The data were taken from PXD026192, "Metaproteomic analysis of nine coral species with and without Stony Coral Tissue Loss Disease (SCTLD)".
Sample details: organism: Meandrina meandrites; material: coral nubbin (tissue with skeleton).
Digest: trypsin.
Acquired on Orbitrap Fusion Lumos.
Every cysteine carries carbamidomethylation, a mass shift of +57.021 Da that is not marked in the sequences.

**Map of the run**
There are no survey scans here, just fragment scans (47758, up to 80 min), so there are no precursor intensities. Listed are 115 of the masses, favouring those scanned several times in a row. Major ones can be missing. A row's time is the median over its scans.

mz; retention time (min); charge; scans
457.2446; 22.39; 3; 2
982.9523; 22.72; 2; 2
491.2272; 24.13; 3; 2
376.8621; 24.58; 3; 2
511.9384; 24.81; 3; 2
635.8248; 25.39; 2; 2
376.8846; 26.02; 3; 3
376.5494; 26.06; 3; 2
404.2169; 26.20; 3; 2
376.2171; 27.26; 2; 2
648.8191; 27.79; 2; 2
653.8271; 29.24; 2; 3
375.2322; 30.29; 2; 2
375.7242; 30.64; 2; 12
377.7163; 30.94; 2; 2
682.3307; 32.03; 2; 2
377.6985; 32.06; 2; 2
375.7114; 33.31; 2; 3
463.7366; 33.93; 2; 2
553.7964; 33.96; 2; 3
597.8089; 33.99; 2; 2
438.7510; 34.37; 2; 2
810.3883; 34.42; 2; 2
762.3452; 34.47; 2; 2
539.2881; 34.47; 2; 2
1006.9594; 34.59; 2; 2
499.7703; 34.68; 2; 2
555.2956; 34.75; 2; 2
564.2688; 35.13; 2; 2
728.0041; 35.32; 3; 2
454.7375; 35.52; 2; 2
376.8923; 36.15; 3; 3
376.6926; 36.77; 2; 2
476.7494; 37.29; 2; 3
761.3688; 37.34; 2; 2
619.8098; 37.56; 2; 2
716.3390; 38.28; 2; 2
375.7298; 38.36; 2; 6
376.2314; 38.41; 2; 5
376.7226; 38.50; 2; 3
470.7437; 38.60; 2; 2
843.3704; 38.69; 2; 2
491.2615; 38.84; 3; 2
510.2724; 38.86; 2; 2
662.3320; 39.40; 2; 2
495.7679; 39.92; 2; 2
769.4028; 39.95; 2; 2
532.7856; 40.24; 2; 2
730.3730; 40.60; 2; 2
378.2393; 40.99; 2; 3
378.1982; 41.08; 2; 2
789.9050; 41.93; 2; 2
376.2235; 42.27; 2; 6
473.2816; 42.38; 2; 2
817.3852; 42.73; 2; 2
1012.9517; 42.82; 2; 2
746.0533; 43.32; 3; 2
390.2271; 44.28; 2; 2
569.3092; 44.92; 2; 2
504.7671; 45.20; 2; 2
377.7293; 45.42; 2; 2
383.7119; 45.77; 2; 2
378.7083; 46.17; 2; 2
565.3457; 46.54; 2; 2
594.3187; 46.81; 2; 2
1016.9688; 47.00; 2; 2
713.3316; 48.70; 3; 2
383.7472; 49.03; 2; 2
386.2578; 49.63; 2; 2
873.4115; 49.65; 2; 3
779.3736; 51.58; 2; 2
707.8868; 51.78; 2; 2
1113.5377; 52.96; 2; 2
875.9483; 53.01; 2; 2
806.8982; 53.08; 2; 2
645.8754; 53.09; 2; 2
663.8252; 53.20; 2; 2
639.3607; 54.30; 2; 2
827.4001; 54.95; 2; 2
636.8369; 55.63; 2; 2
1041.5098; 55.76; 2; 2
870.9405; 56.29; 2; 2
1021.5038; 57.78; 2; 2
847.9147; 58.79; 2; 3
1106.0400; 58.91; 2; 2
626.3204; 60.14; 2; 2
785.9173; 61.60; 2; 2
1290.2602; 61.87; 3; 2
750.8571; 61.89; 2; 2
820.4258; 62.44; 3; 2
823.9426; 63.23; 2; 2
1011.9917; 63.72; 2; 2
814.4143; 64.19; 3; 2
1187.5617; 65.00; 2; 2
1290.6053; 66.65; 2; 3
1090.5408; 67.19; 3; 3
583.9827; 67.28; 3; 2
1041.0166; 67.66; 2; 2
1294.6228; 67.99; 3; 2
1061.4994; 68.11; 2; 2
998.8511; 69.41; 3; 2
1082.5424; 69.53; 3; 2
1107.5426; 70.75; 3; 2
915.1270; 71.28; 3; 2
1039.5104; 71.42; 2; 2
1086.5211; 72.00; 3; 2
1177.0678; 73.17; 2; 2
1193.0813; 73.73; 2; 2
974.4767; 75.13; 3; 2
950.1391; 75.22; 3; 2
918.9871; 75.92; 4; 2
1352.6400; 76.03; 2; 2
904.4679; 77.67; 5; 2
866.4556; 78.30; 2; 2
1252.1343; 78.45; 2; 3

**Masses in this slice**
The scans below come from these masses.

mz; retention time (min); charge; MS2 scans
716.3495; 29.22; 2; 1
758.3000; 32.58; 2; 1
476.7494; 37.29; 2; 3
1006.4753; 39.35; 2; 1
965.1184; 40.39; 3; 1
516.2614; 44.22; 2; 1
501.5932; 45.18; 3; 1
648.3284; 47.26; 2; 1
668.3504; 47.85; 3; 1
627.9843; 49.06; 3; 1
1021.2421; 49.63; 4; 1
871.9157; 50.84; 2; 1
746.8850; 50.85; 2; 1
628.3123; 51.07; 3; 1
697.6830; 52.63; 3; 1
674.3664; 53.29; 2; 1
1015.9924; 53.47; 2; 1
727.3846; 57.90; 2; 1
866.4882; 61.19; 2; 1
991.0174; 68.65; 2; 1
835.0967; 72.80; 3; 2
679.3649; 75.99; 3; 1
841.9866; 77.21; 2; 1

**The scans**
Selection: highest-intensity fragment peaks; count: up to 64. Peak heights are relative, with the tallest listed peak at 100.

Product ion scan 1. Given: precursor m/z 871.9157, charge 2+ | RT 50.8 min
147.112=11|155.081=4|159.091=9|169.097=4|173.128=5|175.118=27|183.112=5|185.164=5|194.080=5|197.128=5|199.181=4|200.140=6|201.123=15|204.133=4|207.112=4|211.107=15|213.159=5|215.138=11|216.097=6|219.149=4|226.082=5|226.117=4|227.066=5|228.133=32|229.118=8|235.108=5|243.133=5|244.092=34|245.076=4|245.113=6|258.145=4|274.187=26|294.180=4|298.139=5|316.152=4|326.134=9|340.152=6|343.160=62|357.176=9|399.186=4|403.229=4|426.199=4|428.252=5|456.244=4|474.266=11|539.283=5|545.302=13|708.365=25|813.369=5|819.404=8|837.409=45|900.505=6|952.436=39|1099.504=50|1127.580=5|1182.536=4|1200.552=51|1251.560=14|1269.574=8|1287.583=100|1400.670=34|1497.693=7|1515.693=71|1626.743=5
Best match: VQDLSTFDEYAAEVR (99%)
Fragment annotation: {"175.118": "y1", "274.187": "y2", "403.229": "y3", "474.266": "y4", "545.302": "y5", "708.365": "y6", "837.409": "y7", "952.436": "y8", "1099.504": "y9", "1200.552": "y10", "1287.583": "y11", "1400.670": "y12", "1515.693": "y13", "228.133": "b2", "343.160": "b3", "456.244": "b4", "819.404": "y7-H2O", "1182.536": "y10-H2O", "1497.693": "y13-H2O", "813.369": "y14-H2O²⁺", "211.107": "b2-NH3", "326.134": "b3-NH3", "1251.560": "b11-H2O", "200.140": "a2", "428.252": "a4", "173.128": "internal-LS-CO", "183.112": "internal-LS-H2O", "201.123": "internal-LS", "207.112": "internal-YA-CO", "216.097": "internal-QD-CO", "227.066": "internal-DE-H2O", "229.118": "internal-DL", "235.108": "internal-YA", "244.092": "internal-QD", "245.076": "internal-DE", "298.139": "internal-DLS-H2O", "316.152": "internal-DLS", "357.176": "internal-QDL"}

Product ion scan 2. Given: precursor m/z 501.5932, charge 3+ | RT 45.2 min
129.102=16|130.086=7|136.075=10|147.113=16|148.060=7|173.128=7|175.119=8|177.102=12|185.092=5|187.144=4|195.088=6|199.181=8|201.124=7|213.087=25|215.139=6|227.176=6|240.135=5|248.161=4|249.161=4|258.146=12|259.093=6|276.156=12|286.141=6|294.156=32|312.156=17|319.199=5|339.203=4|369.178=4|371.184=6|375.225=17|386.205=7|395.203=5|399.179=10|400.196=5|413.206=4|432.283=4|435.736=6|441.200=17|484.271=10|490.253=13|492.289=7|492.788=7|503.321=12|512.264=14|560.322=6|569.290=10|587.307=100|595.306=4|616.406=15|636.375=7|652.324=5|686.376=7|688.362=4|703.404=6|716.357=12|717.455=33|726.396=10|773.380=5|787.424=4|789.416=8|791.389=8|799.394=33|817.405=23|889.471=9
Best match: no reliable match

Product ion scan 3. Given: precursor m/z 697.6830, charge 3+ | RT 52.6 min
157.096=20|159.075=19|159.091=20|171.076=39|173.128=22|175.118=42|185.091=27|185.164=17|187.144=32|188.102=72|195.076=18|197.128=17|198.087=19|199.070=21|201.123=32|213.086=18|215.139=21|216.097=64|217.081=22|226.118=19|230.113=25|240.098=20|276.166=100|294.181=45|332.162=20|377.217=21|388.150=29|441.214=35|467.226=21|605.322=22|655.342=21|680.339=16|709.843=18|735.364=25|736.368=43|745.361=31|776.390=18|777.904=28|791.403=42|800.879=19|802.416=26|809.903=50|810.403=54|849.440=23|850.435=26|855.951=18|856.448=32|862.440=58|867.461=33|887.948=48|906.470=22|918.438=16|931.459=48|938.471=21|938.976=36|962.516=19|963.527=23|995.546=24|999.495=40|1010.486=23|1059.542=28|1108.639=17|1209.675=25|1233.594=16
Best match: no confident match

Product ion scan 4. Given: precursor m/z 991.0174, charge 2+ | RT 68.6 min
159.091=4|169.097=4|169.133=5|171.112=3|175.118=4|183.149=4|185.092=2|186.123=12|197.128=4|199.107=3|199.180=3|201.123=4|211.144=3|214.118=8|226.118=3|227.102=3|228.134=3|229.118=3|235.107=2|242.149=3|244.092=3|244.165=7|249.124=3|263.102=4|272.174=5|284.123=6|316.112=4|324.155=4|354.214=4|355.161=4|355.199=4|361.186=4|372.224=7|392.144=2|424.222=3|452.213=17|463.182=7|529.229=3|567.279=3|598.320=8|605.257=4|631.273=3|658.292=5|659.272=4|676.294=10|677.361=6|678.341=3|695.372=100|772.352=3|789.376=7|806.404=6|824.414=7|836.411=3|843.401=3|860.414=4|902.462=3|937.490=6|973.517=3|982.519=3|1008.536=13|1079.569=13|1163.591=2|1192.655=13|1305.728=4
Best match: NVFDEAILAALEPPEQPK (99%)
Fragment annotation: {"244.165": "y2", "372.224": "y3", "598.320": "y5", "695.372": "y6", "824.414": "y7", "937.490": "y8", "1008.536": "y9", "1079.569": "y10", "1192.655": "y11", "1305.728": "y12", "214.118": "b2", "361.186": "b3", "605.257": "b5", "676.294": "b6", "789.376": "b7", "902.462": "b8", "354.214": "y3-H2O", "355.199": "y3-NH3", "677.361": "y6-H2O", "678.341": "y6-NH3", "806.404": "y7-H2O", "659.272": "b6-NH3", "772.352": "b7-NH3", "186.123": "a2", "199.107": "internal-EP-CO", "226.118": "internal-QP", "227.102": "internal-EP", "235.107": "internal-FD-CO", "263.102": "internal-FD", "316.112": "internal-DEA", "324.155": "internal-EPP", "355.161": "internal-PEQ", "392.144": "internal-FDE", "452.213": "internal-PPEQ", "463.182": "internal-FDEA"}

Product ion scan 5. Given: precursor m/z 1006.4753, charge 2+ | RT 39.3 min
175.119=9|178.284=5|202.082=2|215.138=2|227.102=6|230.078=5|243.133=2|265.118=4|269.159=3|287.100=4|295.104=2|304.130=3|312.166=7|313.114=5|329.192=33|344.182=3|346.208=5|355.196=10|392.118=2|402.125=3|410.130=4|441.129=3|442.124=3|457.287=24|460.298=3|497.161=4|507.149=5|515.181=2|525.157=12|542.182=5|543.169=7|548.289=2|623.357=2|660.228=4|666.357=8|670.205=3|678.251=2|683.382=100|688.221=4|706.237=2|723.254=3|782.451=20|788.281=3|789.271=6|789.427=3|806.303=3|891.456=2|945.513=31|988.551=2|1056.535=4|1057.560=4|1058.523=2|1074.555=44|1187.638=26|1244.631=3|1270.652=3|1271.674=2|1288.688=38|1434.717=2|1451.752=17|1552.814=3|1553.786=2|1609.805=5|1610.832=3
Best match: DNGDGTYSVEYVPERPGR with an M+1 precursor (65%)
Fragment annotation: {"175.119": "y1", "329.192": "y3", "1288.688": "y11", "1451.752": "y12", "1609.805": "y14", "230.078": "b2", "287.100": "b3", "402.125": "b4", "723.254": "b7", "312.166": "y3-NH3", "1270.652": "y11-H2O", "1434.717": "y12-NH3", "441.129": "b5-H2O", "442.124": "b5-NH3", "542.182": "b6-H2O", "543.169": "b6-NH3", "706.237": "b7-NH3", "202.082": "a2"}

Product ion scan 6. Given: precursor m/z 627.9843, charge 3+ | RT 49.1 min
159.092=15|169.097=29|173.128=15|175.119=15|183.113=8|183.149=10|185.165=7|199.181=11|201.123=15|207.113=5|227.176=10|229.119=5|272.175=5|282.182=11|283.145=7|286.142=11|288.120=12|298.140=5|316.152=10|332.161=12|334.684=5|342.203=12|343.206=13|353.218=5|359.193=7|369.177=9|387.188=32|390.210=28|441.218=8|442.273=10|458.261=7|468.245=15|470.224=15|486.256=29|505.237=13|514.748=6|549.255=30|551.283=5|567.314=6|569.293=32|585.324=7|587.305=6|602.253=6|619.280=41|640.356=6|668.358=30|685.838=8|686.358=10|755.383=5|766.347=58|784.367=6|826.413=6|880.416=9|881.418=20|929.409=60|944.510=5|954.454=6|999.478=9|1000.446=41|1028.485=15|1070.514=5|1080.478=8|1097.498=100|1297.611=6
Best match: VTDAVVTVPAYFNDSQR (99%)
Fragment annotation: {"175.119": "y1", "390.210": "y3", "505.237": "y4", "619.280": "y5", "766.347": "y6", "929.409": "y7", "1000.446": "y8", "1097.498": "y9", "549.255": "y9²⁺", "1297.611": "y11", "201.123": "b2", "316.152": "b3", "387.188": "b4", "486.256": "b5", "585.324": "b6", "602.253": "y5-NH3", "1080.478": "y9-NH3", "183.113": "b2-H2O", "298.140": "b3-H2O", "369.177": "b4-H2O", "468.245": "b5-H2O", "567.314": "b6-H2O", "668.358": "b7-H2O", "173.128": "a2", "359.193": "a4", "458.261": "a5", "169.097": "internal-PA", "286.142": "internal-DAV", "288.120": "internal-TDA", "332.161": "internal-PAY"}

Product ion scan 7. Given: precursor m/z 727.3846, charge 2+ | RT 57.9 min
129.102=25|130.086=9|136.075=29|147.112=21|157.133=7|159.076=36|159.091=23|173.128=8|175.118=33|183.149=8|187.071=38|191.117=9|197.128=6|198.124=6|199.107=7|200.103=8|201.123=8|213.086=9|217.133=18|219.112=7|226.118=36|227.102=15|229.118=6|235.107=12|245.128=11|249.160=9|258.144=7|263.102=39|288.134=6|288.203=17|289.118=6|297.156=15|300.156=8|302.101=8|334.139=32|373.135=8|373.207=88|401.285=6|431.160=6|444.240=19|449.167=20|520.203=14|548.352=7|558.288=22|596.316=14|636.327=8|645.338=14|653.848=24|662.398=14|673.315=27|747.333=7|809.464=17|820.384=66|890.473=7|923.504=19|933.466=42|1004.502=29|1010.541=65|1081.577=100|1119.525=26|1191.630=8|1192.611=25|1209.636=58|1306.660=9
Best match: FPQASNFNFLLR (99%)
Fragment annotation: {"175.118": "y1", "288.203": "y2", "401.285": "y3", "548.352": "y4", "662.398": "y5", "809.464": "y6", "923.504": "y7", "1010.541": "y8", "1081.577": "y9", "1209.636": "y10", "653.848": "y11²⁺", "245.128": "b2", "1191.630": "y10-H2O", "1192.611": "y10-NH3", "596.316": "y10-H2O²⁺", "645.338": "y11-NH3²⁺", "217.133": "a2", "297.156": "internal-PQA"}
Probably mixed in: DAFDALFDNAPEK (2+, m/z 726.84): y1 147.112, b2 187.071, b3 334.139, y3 373.207, b4 449.167, b5 520.203, y5 558.288, y6 673.315, y7 820.384, y8 933.466, y9 1004.502, y10 1119.525

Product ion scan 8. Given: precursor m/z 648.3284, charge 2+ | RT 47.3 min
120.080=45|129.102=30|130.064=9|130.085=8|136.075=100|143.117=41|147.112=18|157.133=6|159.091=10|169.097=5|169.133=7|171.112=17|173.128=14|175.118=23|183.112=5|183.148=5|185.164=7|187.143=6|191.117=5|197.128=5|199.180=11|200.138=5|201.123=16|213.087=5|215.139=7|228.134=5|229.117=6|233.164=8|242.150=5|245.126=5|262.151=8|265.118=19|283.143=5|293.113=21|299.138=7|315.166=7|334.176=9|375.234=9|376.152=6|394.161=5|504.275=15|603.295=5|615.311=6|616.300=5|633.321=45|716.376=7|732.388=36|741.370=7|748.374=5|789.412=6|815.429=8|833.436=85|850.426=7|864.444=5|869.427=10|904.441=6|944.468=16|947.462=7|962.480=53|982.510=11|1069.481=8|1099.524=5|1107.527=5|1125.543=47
Best match: GIYETVEEISR (99%)
Fragment annotation: {"175.118": "y1", "262.151": "y2", "375.234": "y3", "504.275": "y4", "633.321": "y5", "732.388": "y6", "833.436": "y7", "962.480": "y8", "1125.543": "y9", "171.112": "b2", "334.176": "b3", "245.126": "y2-NH3", "615.311": "y5-H2O", "616.300": "y5-NH3", "815.429": "y7-H2O", "944.468": "y8-H2O", "1107.527": "y9-H2O", "143.117": "a2", "173.128": "internal-TV-CO", "183.112": "internal-TV-H2O", "201.123": "internal-TV", "229.117": "internal-VE", "265.118": "internal-YE-CO", "293.113": "internal-YE", "376.152": "internal-YET-H2O", "394.161": "internal-YET", "136.075": "immonium Y"}

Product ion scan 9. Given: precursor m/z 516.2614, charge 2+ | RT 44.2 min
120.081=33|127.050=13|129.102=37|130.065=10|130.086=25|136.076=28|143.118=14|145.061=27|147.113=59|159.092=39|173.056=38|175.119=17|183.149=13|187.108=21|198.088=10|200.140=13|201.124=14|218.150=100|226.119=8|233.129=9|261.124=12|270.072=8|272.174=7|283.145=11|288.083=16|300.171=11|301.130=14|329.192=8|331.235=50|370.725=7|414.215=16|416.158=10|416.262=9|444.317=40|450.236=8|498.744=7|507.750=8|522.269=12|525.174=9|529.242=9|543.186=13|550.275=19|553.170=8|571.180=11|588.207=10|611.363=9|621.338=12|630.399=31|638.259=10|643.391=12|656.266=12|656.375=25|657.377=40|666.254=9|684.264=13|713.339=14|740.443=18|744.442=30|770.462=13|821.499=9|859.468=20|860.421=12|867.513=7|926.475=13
Best match: DGDNWLLAK (99%)
Fragment annotation: {"147.113": "y1", "218.150": "y2", "331.235": "y3", "444.317": "y4", "630.399": "y5", "744.442": "y6", "859.468": "y7", "173.056": "b2", "288.083": "b3", "588.207": "b5", "129.102": "y1-H2O", "130.086": "y1-NH3", "200.140": "y2-H2O", "201.124": "y2-NH3", "450.236": "y8-NH3²⁺", "270.072": "b3-H2O", "571.180": "b5-NH3", "684.264": "b6-NH3", "145.061": "a2", "507.750": "p-NH3²⁺", "272.174": "internal-WL-CO", "300.171": "internal-WL", "301.130": "internal-NW", "414.215": "internal-NWL", "416.158": "internal-DNW", "529.242": "internal-DNWL", "159.092": "immonium W"}

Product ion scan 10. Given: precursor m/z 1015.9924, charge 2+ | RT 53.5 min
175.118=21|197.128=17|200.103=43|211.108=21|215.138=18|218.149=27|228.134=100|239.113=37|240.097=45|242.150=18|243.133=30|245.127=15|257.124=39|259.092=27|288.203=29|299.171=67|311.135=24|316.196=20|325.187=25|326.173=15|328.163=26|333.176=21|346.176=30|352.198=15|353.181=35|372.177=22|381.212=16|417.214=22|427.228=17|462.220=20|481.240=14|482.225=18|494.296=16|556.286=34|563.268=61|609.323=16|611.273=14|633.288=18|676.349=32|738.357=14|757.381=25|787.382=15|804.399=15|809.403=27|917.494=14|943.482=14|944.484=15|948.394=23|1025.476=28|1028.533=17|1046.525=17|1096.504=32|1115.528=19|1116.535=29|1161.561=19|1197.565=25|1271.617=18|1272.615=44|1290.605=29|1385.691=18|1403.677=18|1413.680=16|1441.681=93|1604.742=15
Best match: QQIEELEDELQITEDAK (99%)
Fragment annotation: {"218.149": "y2", "333.176": "y3", "462.220": "y4", "563.268": "y5", "676.349": "y6", "804.399": "y7", "917.494": "y8", "1046.525": "y9", "1161.561": "y10", "1290.605": "y11", "1403.677": "y12", "257.124": "b2", "787.382": "y7-NH3", "1028.533": "y9-H2O", "1385.691": "y12-H2O", "239.113": "b2-H2O", "240.097": "b2-NH3", "352.198": "b3-H2O", "353.181": "b3-NH3", "481.240": "b4-H2O", "482.225": "b4-NH3", "611.273": "b5-NH3", "372.177": "internal-IEE"}

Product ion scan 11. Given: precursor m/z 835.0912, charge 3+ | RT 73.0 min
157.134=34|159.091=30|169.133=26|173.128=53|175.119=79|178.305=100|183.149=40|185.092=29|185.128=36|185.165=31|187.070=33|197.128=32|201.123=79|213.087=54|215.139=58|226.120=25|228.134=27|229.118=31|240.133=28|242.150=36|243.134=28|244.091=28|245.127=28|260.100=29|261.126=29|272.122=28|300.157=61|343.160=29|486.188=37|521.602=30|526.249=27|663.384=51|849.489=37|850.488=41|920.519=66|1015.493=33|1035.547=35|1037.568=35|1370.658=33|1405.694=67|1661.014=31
Best match: no confident match

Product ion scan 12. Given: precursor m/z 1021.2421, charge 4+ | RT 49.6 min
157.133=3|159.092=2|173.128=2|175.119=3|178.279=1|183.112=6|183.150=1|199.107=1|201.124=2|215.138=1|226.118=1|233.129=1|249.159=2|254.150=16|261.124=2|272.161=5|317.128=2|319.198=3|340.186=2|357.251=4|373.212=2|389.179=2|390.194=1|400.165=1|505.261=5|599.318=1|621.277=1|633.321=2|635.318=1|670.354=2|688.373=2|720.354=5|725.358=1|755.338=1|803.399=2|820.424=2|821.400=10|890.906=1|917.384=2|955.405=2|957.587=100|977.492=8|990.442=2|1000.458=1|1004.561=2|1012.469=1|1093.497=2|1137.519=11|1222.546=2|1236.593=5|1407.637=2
Best match: LSAIYGGTYMLDKPIEDIKYDEN(deam)GRVCGVTSQGETAK with an M+2 precursor (85%)
Fragment annotation: {"319.198": "y3", "505.261": "y5", "633.321": "y6", "720.354": "y7", "821.400": "y8", "977.492": "y10", "1137.519": "y11", "1236.593": "y12", "725.358": "y14²⁺", "201.124": "b2", "272.161": "b3", "183.112": "b2-H2O", "254.150": "b3-H2O", "173.128": "a2", "317.128": "internal-VCG", "340.186": "internal-PIE"}

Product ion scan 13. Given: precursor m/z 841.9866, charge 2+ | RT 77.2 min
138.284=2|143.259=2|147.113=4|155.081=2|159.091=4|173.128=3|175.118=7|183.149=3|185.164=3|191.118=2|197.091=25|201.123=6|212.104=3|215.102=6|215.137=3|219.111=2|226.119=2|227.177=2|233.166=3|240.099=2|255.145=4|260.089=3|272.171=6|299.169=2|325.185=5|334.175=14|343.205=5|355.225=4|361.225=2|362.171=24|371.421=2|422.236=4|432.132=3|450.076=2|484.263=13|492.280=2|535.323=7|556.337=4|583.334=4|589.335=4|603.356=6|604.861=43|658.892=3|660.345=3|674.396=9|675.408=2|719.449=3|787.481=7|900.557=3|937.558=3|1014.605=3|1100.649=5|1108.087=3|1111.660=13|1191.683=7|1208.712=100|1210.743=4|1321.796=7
Best match: (ac)-TAFLPPNLLALFAPR (99%)
Fragment annotation: {"175.118": "y1", "272.171": "y2", "343.205": "y3", "603.356": "y5", "674.396": "y6", "787.481": "y7", "900.557": "y8", "1014.605": "y9", "1111.660": "y10", "556.337": "y10²⁺", "1208.712": "y11", "604.861": "y11²⁺", "1321.796": "y12", "215.102": "b2", "362.171": "b3", "255.145": "y2-NH3", "1191.683": "y11-NH3", "197.091": "b2-H2O", "334.175": "a3", "191.118": "internal-AF-CO", "212.104": "internal-PN", "219.111": "internal-AF", "227.177": "internal-LL", "325.185": "internal-PNL", "422.236": "internal-LPPN", "535.323": "internal-PPNLL"}

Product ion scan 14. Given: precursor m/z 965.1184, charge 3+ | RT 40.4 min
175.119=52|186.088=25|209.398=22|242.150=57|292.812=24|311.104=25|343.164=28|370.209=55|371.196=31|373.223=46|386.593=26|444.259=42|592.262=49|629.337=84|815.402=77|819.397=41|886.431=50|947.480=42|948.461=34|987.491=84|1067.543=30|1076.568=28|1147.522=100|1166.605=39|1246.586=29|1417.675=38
Best match: AGIKPEDVQEVYM(ox)GNVCTAGEGQAPTR (99%)
Fragment annotation: {"175.119": "y1", "373.223": "y3", "444.259": "y4", "629.337": "y6", "815.402": "y8", "886.431": "y9", "987.491": "y10", "1147.522": "y11", "1246.586": "y12", "1417.675": "y14", "242.150": "b3", "1067.543": "b10", "1166.605": "b11", "186.088": "internal-GQ", "311.104": "internal-YM(ox)", "343.164": "internal-DVQ"}

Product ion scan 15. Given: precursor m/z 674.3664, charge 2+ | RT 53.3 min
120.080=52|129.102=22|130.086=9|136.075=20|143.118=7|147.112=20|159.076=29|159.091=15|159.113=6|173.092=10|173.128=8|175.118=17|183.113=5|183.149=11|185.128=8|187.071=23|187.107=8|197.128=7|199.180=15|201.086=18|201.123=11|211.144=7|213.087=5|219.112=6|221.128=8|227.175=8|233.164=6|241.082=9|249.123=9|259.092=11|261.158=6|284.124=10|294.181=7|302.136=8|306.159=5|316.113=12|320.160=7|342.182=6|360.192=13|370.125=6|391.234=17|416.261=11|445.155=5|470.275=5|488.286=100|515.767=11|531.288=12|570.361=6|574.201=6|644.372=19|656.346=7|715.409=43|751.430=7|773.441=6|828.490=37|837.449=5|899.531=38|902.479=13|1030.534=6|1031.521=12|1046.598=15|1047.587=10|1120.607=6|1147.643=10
Best match: AETFALAIDQLR (50%); AETFALALDQLR (50%)
I/L variants: identical fragment masses.
Fragment annotation (first sequence): {"175.118": "y1", "416.261": "y3", "531.288": "y4", "644.372": "y5", "715.409": "y6", "828.490": "y7", "899.531": "y8", "1046.598": "y9", "1147.643": "y10", "201.086": "b2", "302.136": "b3", "284.124": "b3-H2O", "173.092": "a2", "320.160": "internal-TFA", "120.080": "immonium F"}

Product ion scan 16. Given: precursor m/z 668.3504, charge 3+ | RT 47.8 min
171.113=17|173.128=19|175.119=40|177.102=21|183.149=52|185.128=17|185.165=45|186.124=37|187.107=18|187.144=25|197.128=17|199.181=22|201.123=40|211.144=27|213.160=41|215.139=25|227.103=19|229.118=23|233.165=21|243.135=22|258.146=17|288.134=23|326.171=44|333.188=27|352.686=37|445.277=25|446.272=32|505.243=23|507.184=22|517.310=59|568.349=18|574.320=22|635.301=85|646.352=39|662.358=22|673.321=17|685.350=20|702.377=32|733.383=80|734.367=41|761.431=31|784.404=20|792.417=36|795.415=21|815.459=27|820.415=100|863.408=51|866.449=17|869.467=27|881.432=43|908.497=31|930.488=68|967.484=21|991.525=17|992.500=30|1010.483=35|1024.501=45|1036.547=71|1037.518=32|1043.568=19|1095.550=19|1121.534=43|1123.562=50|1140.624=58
Best match: IGAPHSVVFAGFSSEALASR (99%)
Fragment annotation: {"175.119": "y1", "333.188": "y3", "446.272": "y4", "517.310": "y5", "646.352": "y6", "733.383": "y7", "820.415": "y8", "967.484": "y9", "1024.501": "y10", "1095.550": "y11", "171.113": "b2", "662.358": "b7", "761.431": "b8", "908.497": "b9"}

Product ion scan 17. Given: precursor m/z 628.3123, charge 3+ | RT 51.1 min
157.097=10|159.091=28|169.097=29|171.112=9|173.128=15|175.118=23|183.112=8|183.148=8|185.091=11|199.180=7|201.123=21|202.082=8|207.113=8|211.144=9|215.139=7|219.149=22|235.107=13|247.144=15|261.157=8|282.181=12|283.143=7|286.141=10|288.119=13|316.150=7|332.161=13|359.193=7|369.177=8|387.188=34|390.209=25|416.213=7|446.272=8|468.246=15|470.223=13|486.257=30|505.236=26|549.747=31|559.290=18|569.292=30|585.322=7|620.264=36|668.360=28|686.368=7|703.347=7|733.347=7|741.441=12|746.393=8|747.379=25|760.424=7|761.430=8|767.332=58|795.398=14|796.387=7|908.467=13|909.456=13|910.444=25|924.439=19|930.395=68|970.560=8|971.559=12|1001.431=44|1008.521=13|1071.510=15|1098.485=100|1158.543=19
Against scan 6, the neutral mass is about 0.98 Da heavier. Recurring here: scan 6's b2, b3, b4, b5, b6, y1, y3 and y4. Shifted by that mass: scan 6's y5 to 620.264, y6 to 767.332, y7 to 930.395, y8 to 1001.431, y9 to 1098.485.
Best match: VTDAVVTVPAYFN(deam)DSQR (99%)
Fragment annotation: {"175.118": "y1", "390.209": "y3", "505.236": "y4", "620.264": "y5", "767.332": "y6", "930.395": "y7", "1001.431": "y8", "1098.485": "y9", "549.747": "y9²⁺", "201.123": "b2", "316.150": "b3", "387.188": "b4", "486.257": "b5", "585.322": "b6", "686.368": "b7", "183.112": "b2-H2O", "369.177": "b4-H2O", "468.246": "b5-H2O", "668.360": "b7-H2O", "173.128": "a2", "359.193": "a4", "169.097": "internal-PA", "171.112": "internal-AV", "207.113": "internal-AY-CO", "235.107": "internal-AY", "286.141": "internal-DAV", "288.119": "internal-TDA", "332.161": "internal-PAY"}

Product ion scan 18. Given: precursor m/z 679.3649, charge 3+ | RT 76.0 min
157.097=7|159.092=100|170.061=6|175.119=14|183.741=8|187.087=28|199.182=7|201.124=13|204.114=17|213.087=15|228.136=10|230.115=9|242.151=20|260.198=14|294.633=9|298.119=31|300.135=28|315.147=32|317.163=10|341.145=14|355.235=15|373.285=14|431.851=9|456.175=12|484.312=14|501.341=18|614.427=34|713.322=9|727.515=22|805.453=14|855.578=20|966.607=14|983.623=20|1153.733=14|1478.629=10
Best match: (ac)-AWQPDQDGLQQIIQLLK (99%)
Fragment annotation: {"260.198": "y2", "373.285": "y3", "501.341": "y4", "614.427": "y5", "727.515": "y6", "855.578": "y7", "983.623": "y8", "1153.733": "y10", "300.135": "b2", "484.312": "y4-NH3", "966.607": "y8-NH3", "213.087": "internal-PD", "242.151": "internal-LQ", "315.147": "internal-WQ", "341.145": "internal-QPD", "355.235": "internal-QII", "456.175": "internal-PDQD", "159.092": "immonium W"}

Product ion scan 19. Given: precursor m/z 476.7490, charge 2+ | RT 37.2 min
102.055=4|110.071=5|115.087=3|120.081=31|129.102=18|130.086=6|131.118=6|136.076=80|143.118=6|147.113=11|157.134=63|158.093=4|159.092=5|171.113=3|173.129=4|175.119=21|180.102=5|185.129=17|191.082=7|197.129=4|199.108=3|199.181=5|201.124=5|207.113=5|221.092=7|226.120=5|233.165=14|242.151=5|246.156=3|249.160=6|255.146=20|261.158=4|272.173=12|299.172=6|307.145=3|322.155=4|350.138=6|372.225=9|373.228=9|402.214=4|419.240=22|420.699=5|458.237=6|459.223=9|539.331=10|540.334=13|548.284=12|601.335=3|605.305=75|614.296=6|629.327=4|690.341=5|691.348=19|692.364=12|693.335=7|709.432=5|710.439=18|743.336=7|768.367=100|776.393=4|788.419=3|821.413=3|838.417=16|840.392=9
Best match: ALYGEFPR (99%)
Fragment annotation: {"175.119": "y1", "272.173": "y2", "419.240": "y3", "548.284": "y4", "605.305": "y5", "768.367": "y6", "185.129": "b2", "158.093": "y1-NH3", "255.146": "y2-NH3", "402.214": "y3-NH3", "157.134": "a2", "221.092": "internal-YG", "350.138": "internal-YGE", "102.055": "immonium E", "120.081": "immonium F", "136.076": "immonium Y"}

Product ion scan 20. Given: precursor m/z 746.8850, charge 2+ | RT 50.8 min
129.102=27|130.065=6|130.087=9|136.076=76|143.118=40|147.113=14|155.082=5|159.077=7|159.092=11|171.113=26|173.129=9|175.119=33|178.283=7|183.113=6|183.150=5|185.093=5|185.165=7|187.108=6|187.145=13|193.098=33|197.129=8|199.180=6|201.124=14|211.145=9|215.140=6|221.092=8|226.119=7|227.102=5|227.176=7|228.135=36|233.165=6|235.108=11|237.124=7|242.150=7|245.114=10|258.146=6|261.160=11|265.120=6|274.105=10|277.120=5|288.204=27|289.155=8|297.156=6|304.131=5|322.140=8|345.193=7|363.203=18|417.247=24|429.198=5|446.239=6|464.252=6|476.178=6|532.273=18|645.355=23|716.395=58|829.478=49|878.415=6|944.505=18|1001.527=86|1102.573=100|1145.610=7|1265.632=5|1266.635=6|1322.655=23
Best match: GIGYTGDIALDEIR (99%)
Fragment annotation: {"175.119": "y1", "288.204": "y2", "417.247": "y3", "532.273": "y4", "645.355": "y5", "716.395": "y6", "829.478": "y7", "944.505": "y8", "1001.527": "y9", "1102.573": "y10", "1265.632": "y11", "1322.655": "y12", "171.113": "b2", "228.135": "b3", "143.118": "a2", "159.077": "internal-TG", "193.098": "internal-GY-CO", "221.092": "internal-GY", "237.124": "internal-YT-CO", "265.120": "internal-YT", "274.105": "internal-TGD", "304.131": "internal-GYT-H2O", "322.140": "internal-GYT", "429.198": "internal-ALDE", "136.076": "immonium Y", "1266.635": "y11 isotope"}

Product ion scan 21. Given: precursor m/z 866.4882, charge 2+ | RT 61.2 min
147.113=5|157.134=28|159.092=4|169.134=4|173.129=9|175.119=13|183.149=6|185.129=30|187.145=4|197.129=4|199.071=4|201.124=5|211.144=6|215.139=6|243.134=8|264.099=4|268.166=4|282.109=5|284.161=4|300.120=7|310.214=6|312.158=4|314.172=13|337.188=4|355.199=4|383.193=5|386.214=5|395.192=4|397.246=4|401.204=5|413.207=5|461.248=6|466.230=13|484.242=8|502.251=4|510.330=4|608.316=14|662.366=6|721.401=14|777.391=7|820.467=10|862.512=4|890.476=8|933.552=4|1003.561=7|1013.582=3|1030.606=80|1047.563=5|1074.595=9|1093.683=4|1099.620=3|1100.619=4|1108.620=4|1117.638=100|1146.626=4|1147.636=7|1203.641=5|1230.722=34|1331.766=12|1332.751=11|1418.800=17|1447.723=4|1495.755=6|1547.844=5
Best match: ALESTISPIVIFATNR (99%)
Fragment annotation: {"175.119": "y1", "461.248": "y4", "608.316": "y5", "721.401": "y6", "820.467": "y7", "933.552": "y8", "1030.606": "y9", "1117.638": "y10", "1230.722": "y11", "1331.766": "y12", "1418.800": "y13", "1547.844": "y14", "185.129": "b2", "314.172": "b3", "401.204": "b4", "502.251": "b5", "1013.582": "y9-NH3", "1099.620": "y10-H2O", "1100.619": "y10-NH3", "383.193": "b4-H2O", "484.242": "b5-H2O", "157.134": "a2", "173.129": "internal-IS-CO", "183.149": "internal-PI-CO", "187.145": "internal-TI-CO", "197.129": "internal-TI-H2O", "201.124": "internal-IS", "211.144": "internal-PI", "215.139": "internal-TI", "243.134": "internal-LE", "310.214": "internal-PIV", "397.246": "internal-SPIV"}

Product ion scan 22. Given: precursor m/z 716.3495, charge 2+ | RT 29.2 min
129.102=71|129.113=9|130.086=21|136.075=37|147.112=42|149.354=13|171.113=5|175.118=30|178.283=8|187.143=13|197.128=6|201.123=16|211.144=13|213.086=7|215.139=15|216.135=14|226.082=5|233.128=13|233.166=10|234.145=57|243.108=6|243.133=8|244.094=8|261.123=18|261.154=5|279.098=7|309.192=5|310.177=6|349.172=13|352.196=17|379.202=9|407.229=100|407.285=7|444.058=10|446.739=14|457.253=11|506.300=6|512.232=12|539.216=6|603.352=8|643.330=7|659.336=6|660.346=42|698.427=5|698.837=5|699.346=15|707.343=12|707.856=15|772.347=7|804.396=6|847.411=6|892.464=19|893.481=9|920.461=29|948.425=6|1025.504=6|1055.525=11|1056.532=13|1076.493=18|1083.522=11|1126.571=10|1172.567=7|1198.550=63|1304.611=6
Best match: FLRENPYYDSK (99%)
Fragment annotation: {"147.112": "y1", "234.145": "y2", "349.172": "y3", "512.232": "y4", "772.347": "y6", "660.346": "b5", "379.202": "b6²⁺", "920.461": "b7", "1083.522": "b8", "1198.550": "b9", "129.102": "y1-H2O", "130.086": "y1-NH3", "216.135": "y2-H2O", "233.166": "a2", "892.464": "a7", "1055.525": "a8", "707.343": "p-H2O²⁺", "539.216": "internal-PYYD", "129.113": "immonium R", "136.075": "immonium Y", "1056.532": "a8 isotope"}

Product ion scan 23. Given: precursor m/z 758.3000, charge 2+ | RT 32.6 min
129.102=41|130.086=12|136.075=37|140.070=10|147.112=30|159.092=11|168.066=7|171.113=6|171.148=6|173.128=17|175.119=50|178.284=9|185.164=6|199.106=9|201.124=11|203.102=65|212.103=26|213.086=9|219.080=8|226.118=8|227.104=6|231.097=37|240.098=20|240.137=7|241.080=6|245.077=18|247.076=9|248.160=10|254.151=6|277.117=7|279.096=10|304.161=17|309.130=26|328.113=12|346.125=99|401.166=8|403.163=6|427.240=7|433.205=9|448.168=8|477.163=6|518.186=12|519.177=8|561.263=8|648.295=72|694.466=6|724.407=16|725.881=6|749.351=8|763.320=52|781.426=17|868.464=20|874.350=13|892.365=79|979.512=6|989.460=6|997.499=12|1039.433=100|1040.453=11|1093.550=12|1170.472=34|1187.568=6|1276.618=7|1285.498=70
Best match: TEDM(ox)FEDAQEER (99%)
Fragment annotation: {"175.119": "y1", "304.161": "y2", "433.205": "y3", "561.263": "y4", "1170.472": "y9", "1285.498": "y10", "231.097": "b2", "346.125": "b3", "213.086": "b2-H2O", "328.113": "b3-H2O", "203.102": "a2"}

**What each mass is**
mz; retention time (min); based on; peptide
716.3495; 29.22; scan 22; FLRENPYYDSK
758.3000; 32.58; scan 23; TEDM(ox)FEDAQEER
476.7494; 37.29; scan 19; ALYGEFPR
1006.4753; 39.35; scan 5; DNGDGTYSVEYVPERPGR with an M+1 precursor (uncertain)
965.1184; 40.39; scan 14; AGIKPEDVQEVYM(ox)GNVCTAGEGQAPTR
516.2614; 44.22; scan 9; DGDNWLLAK
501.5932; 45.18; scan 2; unlabelled
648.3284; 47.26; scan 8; GIYETVEEISR
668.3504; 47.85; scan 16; IGAPHSVVFAGFSSEALASR
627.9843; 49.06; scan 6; VTDAVVTVPAYFNDSQR
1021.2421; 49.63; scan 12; LSAIYGGTYMLDKPIEDIKYDEN(deam)GRVCGVTSQGETAK with an M+2 precursor
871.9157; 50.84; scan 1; VQDLSTFDEYAAEVR
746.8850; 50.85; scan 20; GIGYTGDIALDEIR
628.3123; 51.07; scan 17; VTDAVVTVPAYFN(deam)DSQR
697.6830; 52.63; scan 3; unlabelled
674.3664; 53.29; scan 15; AETFALAIDQLR (I or L uncertain)
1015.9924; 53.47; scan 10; QQIEELEDELQITEDAK
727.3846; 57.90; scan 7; FPQASNFNFLLR
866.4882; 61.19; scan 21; ALESTISPIVIFATNR
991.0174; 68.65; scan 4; NVFDEAILAALEPPEQPK
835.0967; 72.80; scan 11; unlabelled
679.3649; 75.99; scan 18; (ac)-AWQPDQDGLQQIIQLLK
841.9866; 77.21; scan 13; (ac)-TAFLPPNLLALFAPR